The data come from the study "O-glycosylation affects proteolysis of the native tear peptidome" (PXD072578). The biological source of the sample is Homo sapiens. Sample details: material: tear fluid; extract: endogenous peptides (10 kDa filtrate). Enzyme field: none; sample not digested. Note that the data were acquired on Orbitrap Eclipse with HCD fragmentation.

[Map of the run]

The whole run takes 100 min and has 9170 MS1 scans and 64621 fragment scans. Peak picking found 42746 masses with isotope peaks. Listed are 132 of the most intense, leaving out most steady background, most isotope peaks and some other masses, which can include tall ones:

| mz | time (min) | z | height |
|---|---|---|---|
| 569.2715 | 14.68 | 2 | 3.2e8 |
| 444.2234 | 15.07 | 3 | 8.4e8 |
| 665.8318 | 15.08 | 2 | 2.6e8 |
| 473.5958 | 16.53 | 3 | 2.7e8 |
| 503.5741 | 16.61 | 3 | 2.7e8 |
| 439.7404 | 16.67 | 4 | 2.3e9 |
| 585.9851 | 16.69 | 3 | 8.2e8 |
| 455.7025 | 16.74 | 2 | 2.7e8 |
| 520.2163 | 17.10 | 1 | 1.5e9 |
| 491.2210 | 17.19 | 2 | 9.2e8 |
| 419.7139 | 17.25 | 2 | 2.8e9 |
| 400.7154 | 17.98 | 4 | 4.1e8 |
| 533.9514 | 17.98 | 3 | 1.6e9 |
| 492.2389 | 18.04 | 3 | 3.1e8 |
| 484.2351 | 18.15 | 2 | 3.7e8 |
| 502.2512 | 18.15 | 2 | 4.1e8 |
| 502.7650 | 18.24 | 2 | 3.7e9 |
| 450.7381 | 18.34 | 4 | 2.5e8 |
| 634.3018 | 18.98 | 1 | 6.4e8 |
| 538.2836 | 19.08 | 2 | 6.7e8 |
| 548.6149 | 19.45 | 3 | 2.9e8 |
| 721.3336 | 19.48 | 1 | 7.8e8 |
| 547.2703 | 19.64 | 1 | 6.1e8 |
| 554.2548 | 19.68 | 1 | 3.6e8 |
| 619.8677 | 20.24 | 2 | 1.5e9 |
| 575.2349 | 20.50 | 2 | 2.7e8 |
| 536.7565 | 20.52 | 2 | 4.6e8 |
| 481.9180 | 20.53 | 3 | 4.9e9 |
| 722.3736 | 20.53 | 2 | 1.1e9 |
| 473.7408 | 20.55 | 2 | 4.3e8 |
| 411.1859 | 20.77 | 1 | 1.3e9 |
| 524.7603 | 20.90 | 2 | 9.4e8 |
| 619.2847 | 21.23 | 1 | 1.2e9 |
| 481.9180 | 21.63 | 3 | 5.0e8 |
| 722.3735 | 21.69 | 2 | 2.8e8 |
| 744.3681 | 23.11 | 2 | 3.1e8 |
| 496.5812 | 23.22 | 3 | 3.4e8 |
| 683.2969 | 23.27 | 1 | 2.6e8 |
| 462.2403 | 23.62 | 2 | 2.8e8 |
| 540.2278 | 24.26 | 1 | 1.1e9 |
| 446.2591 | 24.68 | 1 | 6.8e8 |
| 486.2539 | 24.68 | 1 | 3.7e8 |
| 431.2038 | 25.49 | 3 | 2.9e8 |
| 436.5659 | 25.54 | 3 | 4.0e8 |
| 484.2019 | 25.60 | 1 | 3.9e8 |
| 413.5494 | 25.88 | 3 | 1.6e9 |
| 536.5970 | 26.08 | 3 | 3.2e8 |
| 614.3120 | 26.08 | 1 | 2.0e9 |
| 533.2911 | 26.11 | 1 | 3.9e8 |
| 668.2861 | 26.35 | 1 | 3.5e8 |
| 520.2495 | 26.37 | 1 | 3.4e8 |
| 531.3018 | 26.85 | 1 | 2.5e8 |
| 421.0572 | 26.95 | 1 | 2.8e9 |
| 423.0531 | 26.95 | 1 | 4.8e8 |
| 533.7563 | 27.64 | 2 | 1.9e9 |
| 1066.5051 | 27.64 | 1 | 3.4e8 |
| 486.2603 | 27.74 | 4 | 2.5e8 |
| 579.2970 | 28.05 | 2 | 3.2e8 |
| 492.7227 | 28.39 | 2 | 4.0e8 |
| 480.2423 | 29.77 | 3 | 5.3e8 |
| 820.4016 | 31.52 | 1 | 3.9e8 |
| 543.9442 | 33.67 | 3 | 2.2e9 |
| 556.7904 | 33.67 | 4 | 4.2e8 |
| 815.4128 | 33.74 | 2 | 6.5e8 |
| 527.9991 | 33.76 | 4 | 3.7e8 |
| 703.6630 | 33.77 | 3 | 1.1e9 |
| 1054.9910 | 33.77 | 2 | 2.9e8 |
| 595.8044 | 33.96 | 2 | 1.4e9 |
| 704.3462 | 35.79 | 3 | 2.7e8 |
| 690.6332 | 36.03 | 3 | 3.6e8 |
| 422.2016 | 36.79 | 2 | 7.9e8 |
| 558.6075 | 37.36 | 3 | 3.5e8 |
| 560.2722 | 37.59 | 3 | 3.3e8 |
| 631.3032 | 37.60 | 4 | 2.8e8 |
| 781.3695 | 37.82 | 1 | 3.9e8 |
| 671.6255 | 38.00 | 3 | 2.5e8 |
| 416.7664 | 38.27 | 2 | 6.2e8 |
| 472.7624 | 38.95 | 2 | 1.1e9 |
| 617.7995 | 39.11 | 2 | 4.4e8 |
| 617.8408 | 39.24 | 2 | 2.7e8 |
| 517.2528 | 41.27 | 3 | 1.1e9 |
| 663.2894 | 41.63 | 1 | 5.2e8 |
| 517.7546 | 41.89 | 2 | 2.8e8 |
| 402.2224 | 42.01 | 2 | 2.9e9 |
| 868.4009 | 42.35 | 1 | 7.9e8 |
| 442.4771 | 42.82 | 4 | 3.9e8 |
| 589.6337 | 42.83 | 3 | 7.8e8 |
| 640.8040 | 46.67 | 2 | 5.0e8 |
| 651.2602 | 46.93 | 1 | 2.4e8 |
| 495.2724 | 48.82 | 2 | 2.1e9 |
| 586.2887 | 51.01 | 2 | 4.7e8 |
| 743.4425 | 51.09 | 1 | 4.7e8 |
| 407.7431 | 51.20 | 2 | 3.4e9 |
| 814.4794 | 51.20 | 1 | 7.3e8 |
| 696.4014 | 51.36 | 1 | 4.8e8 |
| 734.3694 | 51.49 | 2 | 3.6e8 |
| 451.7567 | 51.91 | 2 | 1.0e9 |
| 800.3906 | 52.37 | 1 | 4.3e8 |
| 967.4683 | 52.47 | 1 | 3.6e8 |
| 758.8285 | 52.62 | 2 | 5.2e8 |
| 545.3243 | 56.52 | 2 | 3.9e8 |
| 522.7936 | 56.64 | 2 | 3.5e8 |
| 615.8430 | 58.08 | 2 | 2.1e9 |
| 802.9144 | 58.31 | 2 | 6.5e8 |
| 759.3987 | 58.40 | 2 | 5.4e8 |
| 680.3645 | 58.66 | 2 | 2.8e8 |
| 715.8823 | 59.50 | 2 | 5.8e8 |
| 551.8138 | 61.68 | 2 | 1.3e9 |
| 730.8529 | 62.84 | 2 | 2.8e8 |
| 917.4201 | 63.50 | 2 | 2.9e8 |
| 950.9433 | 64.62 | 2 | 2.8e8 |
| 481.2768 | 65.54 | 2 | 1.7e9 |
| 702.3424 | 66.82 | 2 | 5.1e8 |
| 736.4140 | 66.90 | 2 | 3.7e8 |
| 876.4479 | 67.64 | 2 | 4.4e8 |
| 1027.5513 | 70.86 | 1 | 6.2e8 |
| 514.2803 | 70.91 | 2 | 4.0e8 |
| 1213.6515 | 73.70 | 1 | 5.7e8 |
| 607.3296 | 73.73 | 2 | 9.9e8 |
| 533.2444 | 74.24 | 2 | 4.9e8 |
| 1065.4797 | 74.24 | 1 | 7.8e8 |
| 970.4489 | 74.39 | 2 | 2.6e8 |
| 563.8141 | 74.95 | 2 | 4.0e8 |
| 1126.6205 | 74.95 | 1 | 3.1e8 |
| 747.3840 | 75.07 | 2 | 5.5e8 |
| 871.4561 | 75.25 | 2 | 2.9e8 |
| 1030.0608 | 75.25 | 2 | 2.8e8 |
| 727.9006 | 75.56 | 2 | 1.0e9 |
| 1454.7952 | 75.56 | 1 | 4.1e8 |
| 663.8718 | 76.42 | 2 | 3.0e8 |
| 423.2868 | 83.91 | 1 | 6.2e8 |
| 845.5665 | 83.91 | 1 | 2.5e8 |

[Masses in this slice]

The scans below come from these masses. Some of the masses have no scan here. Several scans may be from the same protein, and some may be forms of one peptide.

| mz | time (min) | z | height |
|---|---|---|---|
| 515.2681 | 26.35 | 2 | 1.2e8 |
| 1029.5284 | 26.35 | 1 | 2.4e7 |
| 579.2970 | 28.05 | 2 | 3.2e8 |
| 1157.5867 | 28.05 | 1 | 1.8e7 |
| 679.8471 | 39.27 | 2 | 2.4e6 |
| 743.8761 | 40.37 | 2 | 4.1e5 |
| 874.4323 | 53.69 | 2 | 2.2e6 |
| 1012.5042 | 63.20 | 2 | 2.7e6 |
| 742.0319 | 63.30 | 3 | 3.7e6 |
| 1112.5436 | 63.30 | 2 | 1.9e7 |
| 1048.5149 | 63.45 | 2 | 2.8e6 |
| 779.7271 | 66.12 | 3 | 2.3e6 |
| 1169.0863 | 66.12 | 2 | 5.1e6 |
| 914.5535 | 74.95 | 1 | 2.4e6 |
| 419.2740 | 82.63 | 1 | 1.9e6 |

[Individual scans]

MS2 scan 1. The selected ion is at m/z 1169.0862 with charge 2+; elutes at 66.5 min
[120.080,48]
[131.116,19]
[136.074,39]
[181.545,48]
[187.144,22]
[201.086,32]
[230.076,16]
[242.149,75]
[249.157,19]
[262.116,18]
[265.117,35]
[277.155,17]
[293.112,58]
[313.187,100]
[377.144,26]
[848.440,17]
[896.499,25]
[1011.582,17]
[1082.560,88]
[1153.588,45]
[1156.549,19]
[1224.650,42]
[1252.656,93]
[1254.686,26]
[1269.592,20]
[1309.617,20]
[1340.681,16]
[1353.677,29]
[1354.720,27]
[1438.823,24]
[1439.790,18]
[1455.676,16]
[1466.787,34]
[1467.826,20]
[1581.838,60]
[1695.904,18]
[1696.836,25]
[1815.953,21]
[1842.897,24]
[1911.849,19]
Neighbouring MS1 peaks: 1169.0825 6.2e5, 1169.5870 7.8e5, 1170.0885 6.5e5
Proposed sequence: IQAIAENRADAVTLDGGFIYEA (strong)
From: Lactotransferrin (LTF, P02788)
Fragment matches:
[120.080,48] immonium F
[131.116,19] ?
[136.074,39] immonium Y
[181.545,48] ?
[187.144,22] ?
[201.086,32] y2-H2O+
[230.076,16] internal DGG
[242.149,75] b2+
[249.157,19] internal IY-CO
[262.116,18] internal GGF
[265.117,35] internal YE-CO
[277.155,17] internal IY
[293.112,58] internal YE
[313.187,100] b3+
[377.144,26] internal DGGF
[848.440,17] b17++
[896.499,25] b8+
[1011.582,17] ?
[1082.560,88] b10+
[1153.588,45] b11+
[1156.549,19] ?
[1224.650,42] ?
[1252.656,93] b12+
[1254.686,26] ?
[1269.592,20] ?
[1309.617,20] ?
[1340.681,16] ?
[1353.677,29] ?
[1354.720,27] ?
[1438.823,24] ?
[1439.790,18] ?
[1455.676,16] ?
[1466.787,34] b14+
[1467.826,20] ?
[1581.838,60] b15+
[1695.904,18] ?
[1696.836,25] ?
[1815.953,21] ?
[1842.897,24] ?
[1911.849,19] ?

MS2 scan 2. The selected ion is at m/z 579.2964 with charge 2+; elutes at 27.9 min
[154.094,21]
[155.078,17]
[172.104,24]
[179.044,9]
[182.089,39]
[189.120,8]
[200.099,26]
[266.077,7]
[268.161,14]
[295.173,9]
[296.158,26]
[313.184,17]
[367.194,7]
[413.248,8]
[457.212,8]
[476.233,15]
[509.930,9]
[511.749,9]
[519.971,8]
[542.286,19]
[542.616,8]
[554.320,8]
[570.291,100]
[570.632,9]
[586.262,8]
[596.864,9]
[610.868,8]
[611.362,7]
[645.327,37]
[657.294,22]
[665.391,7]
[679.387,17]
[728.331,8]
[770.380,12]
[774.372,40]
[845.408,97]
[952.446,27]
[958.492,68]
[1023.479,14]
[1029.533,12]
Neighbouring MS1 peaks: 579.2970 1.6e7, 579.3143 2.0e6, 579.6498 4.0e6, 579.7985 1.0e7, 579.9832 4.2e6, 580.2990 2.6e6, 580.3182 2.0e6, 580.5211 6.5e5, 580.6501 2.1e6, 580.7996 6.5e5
Proposed sequence: QAIAENRADAV (very strong)
From: Lactotransferrin (LTF, P02788)
Fragment matches:
[154.094,21] ?
[155.078,17] ?
[172.104,24] a2+
[179.044,9] ?
[182.089,39] b2-H2O+
[189.120,8] y2+
[200.099,26] b2+
[266.077,7] ?
[268.161,14] ?
[295.173,9] b3-H2O+
[296.158,26] b3-NH3+
[313.184,17] b3+
[367.194,7] b4-NH3+
[413.248,8] ?
[457.212,8] internal NRAD
[476.233,15] b9-H2O++
[509.930,9] ?
[511.749,9] b10-H2O++
[519.971,8] ?
[542.286,19] ?
[542.616,8] ?
[554.320,8] ?
[570.291,100] p-H2O++
[570.632,9] ?
[586.262,8] ?
[596.864,9] ?
[610.868,8] ?
[611.362,7] ?
[645.327,37] y6+
[657.294,22] ?
[665.391,7] ?
[679.387,17] ?
[728.331,8] ?
[770.380,12] ?
[774.372,40] y7+
[845.408,97] y8+
[952.446,27] b9-NH3+
[958.492,68] y9+
[1023.479,14] b10-NH3+
[1029.533,12] y10+

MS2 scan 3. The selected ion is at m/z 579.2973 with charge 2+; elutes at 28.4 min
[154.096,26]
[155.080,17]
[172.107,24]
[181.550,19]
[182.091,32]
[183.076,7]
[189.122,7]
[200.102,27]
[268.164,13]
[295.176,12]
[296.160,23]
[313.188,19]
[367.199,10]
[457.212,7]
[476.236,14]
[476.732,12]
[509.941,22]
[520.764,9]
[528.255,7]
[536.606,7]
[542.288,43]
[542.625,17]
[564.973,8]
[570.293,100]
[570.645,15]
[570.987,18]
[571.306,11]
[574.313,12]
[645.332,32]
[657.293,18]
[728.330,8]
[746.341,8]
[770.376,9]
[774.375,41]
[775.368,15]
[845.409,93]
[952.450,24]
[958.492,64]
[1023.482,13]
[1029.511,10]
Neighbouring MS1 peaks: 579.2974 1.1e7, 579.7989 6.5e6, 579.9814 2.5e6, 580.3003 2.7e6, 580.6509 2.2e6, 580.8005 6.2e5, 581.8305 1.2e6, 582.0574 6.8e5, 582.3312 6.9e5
The same precursor as scan 2 and at about the same time. Shared peaks include that scan's b2+, b3+, y2+, y6+, y7+, y8+ and y9+.
Proposed sequence: QAIAENRADAV (very strong)
From: Lactotransferrin (LTF, P02788)
Fragment matches:
[154.096,26] ?
[155.080,17] ?
[172.107,24] a2+
[181.550,19] ?
[182.091,32] b2-H2O+
[183.076,7] b2-NH3+
[189.122,7] y2+
[200.102,27] b2+
[268.164,13] ?
[295.176,12] b3-H2O+
[296.160,23] b3-NH3+
[313.188,19] b3+
[367.199,10] b4-NH3+
[457.212,7] internal NRAD
[476.236,14] b9-H2O++
[476.732,12] b9-NH3++
[509.941,22] ?
[520.764,9] b10++
[528.255,7] ?
[536.606,7] ?
[542.288,43] ?
[542.625,17] ?
[564.973,8] ?
[570.293,100] p-H2O++
[570.645,15] ?
[570.987,18] ?
[571.306,11] ?
[574.313,12] ?
[645.332,32] y6+
[657.293,18] ?
[728.330,8] ?
[746.341,8] ?
[770.376,9] ?
[774.375,41] y7+
[775.368,15] ?
[845.409,93] y8+
[952.450,24] b9-NH3+
[958.492,64] y9+
[1023.482,13] b10-NH3+
[1029.511,10] ?

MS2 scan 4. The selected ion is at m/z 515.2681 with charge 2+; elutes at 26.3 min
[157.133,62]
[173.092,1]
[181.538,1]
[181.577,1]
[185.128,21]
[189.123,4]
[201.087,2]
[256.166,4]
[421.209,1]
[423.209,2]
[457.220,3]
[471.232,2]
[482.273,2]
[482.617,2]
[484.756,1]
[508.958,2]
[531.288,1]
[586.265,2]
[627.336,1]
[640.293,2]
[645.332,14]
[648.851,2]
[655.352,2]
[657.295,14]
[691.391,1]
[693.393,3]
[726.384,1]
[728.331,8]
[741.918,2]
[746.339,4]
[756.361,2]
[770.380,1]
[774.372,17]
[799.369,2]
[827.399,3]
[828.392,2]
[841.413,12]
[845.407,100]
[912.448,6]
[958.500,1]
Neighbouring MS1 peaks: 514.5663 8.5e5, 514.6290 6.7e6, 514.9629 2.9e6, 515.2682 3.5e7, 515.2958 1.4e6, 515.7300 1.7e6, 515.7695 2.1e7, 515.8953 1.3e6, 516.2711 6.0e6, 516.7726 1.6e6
Relative to scan 2, this peptide measures about 128.06 Da lighter. Shared peaks include scan 2's y2+, y6+, y7+, y8+ and y9+. Shifted by that mass: that scan's b3+ to 185.128 (b2+ here).
Proposed sequence: AIAENRADAV (very strong)
From: Lactotransferrin (LTF, P02788)
Fragment matches:
[157.133,62] a2+
[173.092,1] internal AE-CO
[181.538,1] ?
[181.577,1] ?
[185.128,21] b2+
[189.123,4] y2+
[201.087,2] internal AE
[256.166,4] b3+
[421.209,1] b8++
[423.209,2] y8++
[457.220,3] ?
[471.232,2] y9-NH3++
[482.273,2] ?
[482.617,2] ?
[484.756,1] ?
[508.958,2] ?
[531.288,1] y5+
[586.265,2] ?
[627.336,1] ?
[640.293,2] ?
[645.332,14] y6+
[648.851,2] ?
[655.352,2] b6+
[657.295,14] ?
[691.391,1] ?
[693.393,3] ?
[726.384,1] b7+
[728.331,8] ?
[741.918,2] ?
[746.339,4] ?
[756.361,2] y7-H2O+
[770.380,1] ?
[774.372,17] y7+
[799.369,2] ?
[827.399,3] y8-H2O+
[828.392,2] y8-NH3+
[841.413,12] b8+
[845.407,100] y8+
[912.448,6] b9+
[958.500,1] y9+

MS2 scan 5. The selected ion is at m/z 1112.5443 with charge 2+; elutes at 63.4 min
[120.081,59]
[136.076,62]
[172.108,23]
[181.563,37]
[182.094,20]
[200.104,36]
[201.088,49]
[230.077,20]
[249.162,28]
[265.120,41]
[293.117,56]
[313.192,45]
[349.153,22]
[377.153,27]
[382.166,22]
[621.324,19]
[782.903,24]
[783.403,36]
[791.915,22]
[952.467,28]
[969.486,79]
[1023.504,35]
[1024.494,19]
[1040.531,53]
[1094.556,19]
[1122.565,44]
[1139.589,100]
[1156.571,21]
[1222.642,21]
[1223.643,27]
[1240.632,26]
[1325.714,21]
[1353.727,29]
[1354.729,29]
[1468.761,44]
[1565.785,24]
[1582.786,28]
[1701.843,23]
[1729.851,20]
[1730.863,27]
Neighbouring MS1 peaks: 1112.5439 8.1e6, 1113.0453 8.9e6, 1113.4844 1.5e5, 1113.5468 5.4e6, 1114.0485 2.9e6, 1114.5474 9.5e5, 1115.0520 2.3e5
Compared with scan 1, the neutral mass is about 113.08 Da lighter. Shifted by that mass: scan 1's b3+ to 200.104 (b2+ here), b8+ to 783.403 (b7+ here), b10+ to 969.486 (b9+ here), b12+ to 1139.589 (b11+ here), b14+ to 1353.727 (b13+ here).
Proposed sequence: QAIAENRADAVTLDGGFIYEA (very strong)
From: Lactotransferrin (LTF, P02788)
Fragment matches:
[120.081,59] immonium F
[136.076,62] immonium Y
[172.108,23] a2+
[181.563,37] ?
[182.094,20] b2-H2O+
[200.104,36] b2+
[201.088,49] y2-H2O+
[230.077,20] internal DGG
[249.162,28] ?
[265.120,41] internal YE-CO
[293.117,56] internal YE
[313.192,45] b3+
[349.153,22] ?
[377.153,27] ?
[382.166,22] y3+
[621.324,19] ?
[782.903,24] b16-H2O++
[783.403,36] b7+
[791.915,22] b16++
[952.467,28] b9-NH3+
[969.486,79] b9+
[1023.504,35] b10-NH3+
[1024.494,19] ?
[1040.531,53] b10+
[1094.556,19] ?
[1122.565,44] b11-NH3+
[1139.589,100] b11+
[1156.571,21] ?
[1222.642,21] b12-H2O+
[1223.643,27] b12-H2O+ 13C
[1240.632,26] b12+
[1325.714,21] ?
[1353.727,29] b13+
[1354.729,29] b13+ 13C
[1468.761,44] b14+
[1565.785,24] b16-NH3+
[1582.786,28] b16+
[1701.843,23] ?
[1729.851,20] b17+
[1730.863,27] b17+ 13C

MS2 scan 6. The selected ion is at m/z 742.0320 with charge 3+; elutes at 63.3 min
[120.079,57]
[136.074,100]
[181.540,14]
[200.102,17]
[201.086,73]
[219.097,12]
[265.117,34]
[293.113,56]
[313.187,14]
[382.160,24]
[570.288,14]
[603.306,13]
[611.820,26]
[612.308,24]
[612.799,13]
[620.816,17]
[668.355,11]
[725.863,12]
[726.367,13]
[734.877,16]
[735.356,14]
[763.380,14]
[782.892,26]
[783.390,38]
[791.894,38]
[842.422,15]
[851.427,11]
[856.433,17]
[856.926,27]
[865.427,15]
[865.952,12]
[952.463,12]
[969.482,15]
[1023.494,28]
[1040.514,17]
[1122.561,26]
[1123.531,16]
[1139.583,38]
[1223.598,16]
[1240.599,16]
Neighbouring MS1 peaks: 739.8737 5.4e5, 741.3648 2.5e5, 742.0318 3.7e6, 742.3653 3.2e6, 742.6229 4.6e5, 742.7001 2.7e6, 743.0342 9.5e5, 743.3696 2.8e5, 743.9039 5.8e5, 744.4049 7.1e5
The same neutral mass as scan 5, at another charge and at about the same time. Shared peaks include scan 5's b2+, b3+, b9+, b10+, b11+ and y3+.
Proposed sequence: QAIAENRADAVTLDGGFIYEA (very strong)
From: Lactotransferrin (LTF, P02788)
Fragment matches:
[120.079,57] immonium F
[136.074,100] immonium Y
[181.540,14] ?
[200.102,17] b2+
[201.086,73] y2-H2O+
[219.097,12] y2+
[265.117,34] internal YE-CO
[293.113,56] internal YE
[313.187,14] b3+
[382.160,24] y3+
[570.288,14] b11++
[603.306,13] ?
[611.820,26] b12-H2O++
[612.308,24] b12-NH3++
[612.799,13] ?
[620.816,17] b12++
[668.355,11] b13-H2O++
[725.863,12] b14-H2O++
[726.367,13] b14-NH3++
[734.877,16] b14++
[735.356,14] ?
[763.380,14] b15++
[782.892,26] b16-H2O++
[783.390,38] b16-NH3++
[791.894,38] b16++
[842.422,15] ?
[851.427,11] ?
[856.433,17] ?
[856.926,27] b17-NH3++
[865.427,15] b17++
[865.952,12] ?
[952.463,12] ?
[969.482,15] b9+
[1023.494,28] b10-NH3+
[1040.514,17] b10+
[1122.561,26] b11-NH3+
[1123.531,16] ?
[1139.583,38] b11+
[1223.598,16] b12-NH3+
[1240.599,16] ?

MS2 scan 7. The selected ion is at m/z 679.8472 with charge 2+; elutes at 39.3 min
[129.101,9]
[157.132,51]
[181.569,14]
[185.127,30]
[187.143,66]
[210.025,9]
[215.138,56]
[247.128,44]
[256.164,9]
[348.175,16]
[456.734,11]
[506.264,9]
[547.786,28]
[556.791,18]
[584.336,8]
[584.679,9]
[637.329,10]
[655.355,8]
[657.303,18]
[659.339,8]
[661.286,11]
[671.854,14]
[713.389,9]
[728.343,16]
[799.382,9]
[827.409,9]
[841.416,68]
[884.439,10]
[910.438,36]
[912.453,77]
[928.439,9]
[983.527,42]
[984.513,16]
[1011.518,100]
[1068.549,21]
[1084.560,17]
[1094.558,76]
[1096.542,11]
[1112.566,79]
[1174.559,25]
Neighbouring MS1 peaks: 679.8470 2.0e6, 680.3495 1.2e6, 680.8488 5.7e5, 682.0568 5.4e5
Compared with scan 4, the neutral mass is about 329.16 Da heavier. Recurring here: scan 4's b2+, b3+, b6+, b8+ and b9+. Shifted by that mass: that scan's y8+ to 1174.559 (y11+ here).
Proposed sequence: AIAENRADAVTLD (very strong)
From: Lactotransferrin (LTF, P02788)
Fragment matches:
[129.101,9] ?
[157.132,51] a2+
[181.569,14] ?
[185.127,30] b2+
[187.143,66] internal TL-CO
[210.025,9] ?
[215.138,56] internal TL
[247.128,44] y2+
[256.164,9] b3+
[348.175,16] y3+
[456.734,11] b9++
[506.264,9] b10++
[547.786,28] b11-H2O++
[556.791,18] b11++
[584.336,8] ?
[584.679,9] ?
[637.329,10] ?
[655.355,8] b6+
[657.303,18] ?
[659.339,8] ?
[661.286,11] ?
[671.854,14] ?
[713.389,9] ?
[728.343,16] ?
[799.382,9] ?
[827.409,9] ?
[841.416,68] b8+
[884.439,10] ?
[910.438,36] ?
[912.453,77] b9+
[928.439,9] ?
[983.527,42] a10+
[984.513,16] ?
[1011.518,100] b10+
[1068.549,21] ?
[1084.560,17] ?
[1094.558,76] b11-H2O+
[1096.542,11] ?
[1112.566,79] b11+
[1174.559,25] y11+

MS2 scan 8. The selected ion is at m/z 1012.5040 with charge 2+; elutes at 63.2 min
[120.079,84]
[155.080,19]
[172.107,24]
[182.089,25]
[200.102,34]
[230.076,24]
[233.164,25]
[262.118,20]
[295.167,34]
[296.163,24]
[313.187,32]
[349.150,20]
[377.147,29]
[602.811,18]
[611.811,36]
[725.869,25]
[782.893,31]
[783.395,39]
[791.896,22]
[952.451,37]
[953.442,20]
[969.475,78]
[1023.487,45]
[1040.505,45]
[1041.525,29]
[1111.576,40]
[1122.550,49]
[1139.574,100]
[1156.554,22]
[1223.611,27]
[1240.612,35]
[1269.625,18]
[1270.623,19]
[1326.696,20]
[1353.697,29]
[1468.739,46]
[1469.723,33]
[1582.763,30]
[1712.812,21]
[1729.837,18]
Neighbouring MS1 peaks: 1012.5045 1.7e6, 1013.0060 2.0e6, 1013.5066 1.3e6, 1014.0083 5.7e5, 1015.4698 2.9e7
Relative to scan 5, this peptide measures about 200.08 Da lighter. Shared peaks include scan 5's b3+, b9+, b11+, b12+, b13+, b14+, b16+ and b17+.
Proposed sequence: QAIAENRADAVTLDGGFIY (very strong)
From: Lactotransferrin (LTF, P02788)
Fragment matches:
[120.079,84] immonium F
[155.080,19] ?
[172.107,24] a2+
[182.089,25] b2-H2O+
[200.102,34] b2+
[230.076,24] internal DGG
[233.164,25] ?
[262.118,20] internal GGF
[295.167,34] y2+
[296.163,24] b3-NH3+
[313.187,32] b3+
[349.150,20] ?
[377.147,29] ?
[602.811,18] ?
[611.811,36] b12-H2O++
[725.869,25] b14-H2O++
[782.893,31] b16-H2O++
[783.395,39] b16-NH3++
[791.896,22] b16++
[952.451,37] b9-NH3+
[953.442,20] ?
[969.475,78] b9+
[1023.487,45] b10-NH3+
[1040.505,45] b10+
[1041.525,29] ?
[1111.576,40] a11+
[1122.550,49] b11-NH3+
[1139.574,100] b11+
[1156.554,22] ?
[1223.611,27] b12-NH3+
[1240.612,35] b12+
[1269.625,18] ?
[1270.623,19] ?
[1326.696,20] ?
[1353.697,29] b13+
[1468.739,46] b14+
[1469.723,33] ?
[1582.763,30] b16+
[1712.812,21] b17-NH3+
[1729.837,18] b17+

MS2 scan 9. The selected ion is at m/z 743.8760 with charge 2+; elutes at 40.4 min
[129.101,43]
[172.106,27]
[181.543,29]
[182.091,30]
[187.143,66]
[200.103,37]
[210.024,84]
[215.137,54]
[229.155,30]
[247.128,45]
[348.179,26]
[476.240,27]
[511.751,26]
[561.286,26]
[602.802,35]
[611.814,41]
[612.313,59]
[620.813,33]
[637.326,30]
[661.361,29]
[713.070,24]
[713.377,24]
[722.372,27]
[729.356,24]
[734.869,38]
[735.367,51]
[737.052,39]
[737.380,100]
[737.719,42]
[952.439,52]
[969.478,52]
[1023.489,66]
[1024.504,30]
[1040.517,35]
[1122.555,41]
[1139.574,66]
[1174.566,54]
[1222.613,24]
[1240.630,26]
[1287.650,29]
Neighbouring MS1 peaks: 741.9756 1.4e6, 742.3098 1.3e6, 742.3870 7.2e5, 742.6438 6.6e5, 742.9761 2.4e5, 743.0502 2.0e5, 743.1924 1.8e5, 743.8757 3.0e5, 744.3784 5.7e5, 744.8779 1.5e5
Relative to scan 7, the neutral mass is about 128.06 Da heavier. Shared peaks include that scan's y2+, y3+ and y11+. Moved by the same mass, divided by the ion's charge: that scan's b8+ to 969.478 (b9+ here), b9+ to 1040.517 (b10+ here), b10+ to 1139.574 (b11+ here), b11+ to 1240.630 (b12+ here), b11++ to 620.813 (b12++ here).
Proposed sequence: QAIAENRADAVTLD (strong)
From: Lactotransferrin (LTF, P02788)
Fragment matches:
[129.101,43] ?
[172.106,27] a2+
[181.543,29] ?
[182.091,30] b2-H2O+
[187.143,66] internal TL-CO
[200.103,37] b2+
[210.024,84] ?
[215.137,54] internal TL
[229.155,30] ?
[247.128,45] y2+
[348.179,26] y3+
[476.240,27] b9-H2O++
[511.751,26] b10-H2O++
[561.286,26] b11-H2O++
[602.802,35] ?
[611.814,41] b12-H2O++
[612.313,59] b12-NH3++
[620.813,33] b12++
[637.326,30] ?
[661.361,29] ?
[713.070,24] ?
[713.377,24] ?
[722.372,27] ?
[729.356,24] ?
[734.869,38] p-H2O++
[735.367,51] p-NH3++
[737.052,39] ?
[737.380,100] ?
[737.719,42] ?
[952.439,52] b9-NH3+
[969.478,52] b9+
[1023.489,66] b10-NH3+
[1024.504,30] ?
[1040.517,35] b10+
[1122.555,41] b11-NH3+
[1139.574,66] b11+
[1174.566,54] y11+
[1222.613,24] b12-H2O+
[1240.630,26] b12+
[1287.650,29] y12+

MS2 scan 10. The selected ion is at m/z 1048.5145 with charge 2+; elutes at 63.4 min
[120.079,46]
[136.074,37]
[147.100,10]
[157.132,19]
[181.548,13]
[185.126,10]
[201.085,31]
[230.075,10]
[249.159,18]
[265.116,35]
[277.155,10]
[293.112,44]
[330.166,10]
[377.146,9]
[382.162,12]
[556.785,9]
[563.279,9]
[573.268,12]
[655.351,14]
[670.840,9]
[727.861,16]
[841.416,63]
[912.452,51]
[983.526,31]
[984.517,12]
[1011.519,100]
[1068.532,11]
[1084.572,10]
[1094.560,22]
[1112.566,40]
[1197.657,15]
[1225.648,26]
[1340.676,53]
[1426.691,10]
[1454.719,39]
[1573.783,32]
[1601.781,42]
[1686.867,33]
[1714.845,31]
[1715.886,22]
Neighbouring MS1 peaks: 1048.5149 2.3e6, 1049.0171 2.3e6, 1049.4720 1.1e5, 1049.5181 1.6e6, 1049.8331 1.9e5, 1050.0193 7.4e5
Relative to scan 5, the neutral mass is about 128.06 Da lighter. The peaks in common include that scan's y3+. Shifted by that mass: scan 5's b7+ to 655.351 (b6+ here), b9+ to 841.416 (b8+ here), b10+ to 912.452 (b9+ here), b11+ to 1011.519 (b10+ here), b12+ to 1112.566 (b11+ here).
Proposed sequence: AIAENRADAVTLDGGFIYEA (very strong)
From: Lactotransferrin (LTF, P02788)
Fragment matches:
[120.079,46] immonium F
[136.074,37] immonium Y
[147.100,10] ?
[157.132,19] a2+
[181.548,13] ?
[185.126,10] b2+
[201.085,31] y2-H2O+
[230.075,10] internal DGG
[249.159,18] internal IY-CO
[265.116,35] internal YE-CO
[277.155,10] internal IY
[293.112,44] internal YE
[330.166,10] internal TLD
[377.146,9] internal DGGF
[382.162,12] y3+
[556.785,9] b11++
[563.279,9] ?
[573.268,12] ?
[655.351,14] b6+
[670.840,9] b13++
[727.861,16] b15++
[841.416,63] b8+
[912.452,51] b9+
[983.526,31] a10+
[984.517,12] ?
[1011.519,100] b10+
[1068.532,11] ?
[1084.572,10] a11+
[1094.560,22] b11-H2O+
[1112.566,40] b11+
[1197.657,15] a12+
[1225.648,26] b12+
[1340.676,53] b13+
[1426.691,10] ?
[1454.719,39] b15+
[1573.783,32] a16+
[1601.781,42] b16+
[1686.867,33] ?
[1714.845,31] ?
[1715.886,22] ?

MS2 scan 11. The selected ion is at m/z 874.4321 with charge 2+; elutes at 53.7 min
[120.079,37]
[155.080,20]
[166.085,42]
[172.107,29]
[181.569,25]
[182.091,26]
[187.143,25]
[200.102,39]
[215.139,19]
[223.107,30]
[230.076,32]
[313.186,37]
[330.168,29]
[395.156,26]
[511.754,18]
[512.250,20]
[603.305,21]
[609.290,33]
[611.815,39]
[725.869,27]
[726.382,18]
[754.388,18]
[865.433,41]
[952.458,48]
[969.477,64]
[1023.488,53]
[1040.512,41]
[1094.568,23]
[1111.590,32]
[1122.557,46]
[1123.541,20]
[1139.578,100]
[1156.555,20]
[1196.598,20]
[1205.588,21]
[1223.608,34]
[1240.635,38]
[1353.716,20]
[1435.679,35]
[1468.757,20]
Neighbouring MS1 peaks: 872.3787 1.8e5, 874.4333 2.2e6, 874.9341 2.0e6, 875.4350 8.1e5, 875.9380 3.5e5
Against scan 9, the neutral mass is about 261.11 Da heavier. Recurring here: that scan's b2+, b9+, b10+, b11+ and b12+. Shifted by that mass: scan 9's y3+ to 609.290 (y6+ here), y11+ to 1435.679 (y14+ here).
Proposed sequence: QAIAENRADAVTLDGGF (very strong)
From: Lactotransferrin (LTF, P02788)
Fragment matches:
[120.079,37] immonium F
[155.080,20] ?
[166.085,42] y1+
[172.107,29] a2+
[181.569,25] ?
[182.091,26] b2-H2O+
[187.143,25] internal TL-CO
[200.102,39] b2+
[215.139,19] internal TL
[223.107,30] y2+
[230.076,32] internal DGG
[313.186,37] b3+
[330.168,29] internal TLD
[395.156,26] y4+
[511.754,18] b10-H2O++
[512.250,20] b10-NH3++
[603.305,21] ?
[609.290,33] y6+
[611.815,39] b12-H2O++
[725.869,27] b14-H2O++
[726.382,18] ?
[754.388,18] b15-H2O++
[865.433,41] p-H2O++
[952.458,48] b9-NH3+
[969.477,64] b9+
[1023.488,53] b10-NH3+
[1040.512,41] b10+
[1094.568,23] ?
[1111.590,32] a11+
[1122.557,46] b11-NH3+
[1123.541,20] ?
[1139.578,100] b11+
[1156.555,20] ?
[1196.598,20] ?
[1205.588,21] ?
[1223.608,34] b12-NH3+
[1240.635,38] b12+
[1353.716,20] b13+
[1435.679,35] y14+
[1468.757,20] b14+

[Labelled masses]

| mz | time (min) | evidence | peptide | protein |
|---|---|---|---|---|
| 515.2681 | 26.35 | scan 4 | AIAENRADAV | LTF |
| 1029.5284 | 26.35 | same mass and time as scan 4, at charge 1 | AIAENRADAV | LTF |
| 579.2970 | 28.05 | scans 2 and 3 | QAIAENRADAV | LTF |
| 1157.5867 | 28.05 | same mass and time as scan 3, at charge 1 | QAIAENRADAV | LTF |
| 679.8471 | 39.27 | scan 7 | AIAENRADAVTLD | LTF |
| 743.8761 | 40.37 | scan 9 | QAIAENRADAVTLD | LTF |
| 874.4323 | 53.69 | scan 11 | QAIAENRADAVTLDGGF | LTF |
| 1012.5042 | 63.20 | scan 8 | QAIAENRADAVTLDGGFIY | LTF |
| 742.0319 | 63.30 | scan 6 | QAIAENRADAVTLDGGFIYEA | LTF |
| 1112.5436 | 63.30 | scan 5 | QAIAENRADAVTLDGGFIYEA | LTF |
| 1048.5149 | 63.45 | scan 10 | AIAENRADAVTLDGGFIYEA | LTF |
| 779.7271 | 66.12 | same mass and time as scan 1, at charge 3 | IQAIAENRADAVTLDGGFIYEA | LTF |
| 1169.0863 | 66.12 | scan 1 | IQAIAENRADAVTLDGGFIYEA | LTF |
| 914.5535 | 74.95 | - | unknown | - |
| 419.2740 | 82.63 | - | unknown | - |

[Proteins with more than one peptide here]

- Scans 1, 2, 3, 4, 5, 6, 7, 8, 9, 10 and 11: 9 peptides of Lactotransferrin (LTF, P02788). These scans cover residues 65-86 of its 710 residues.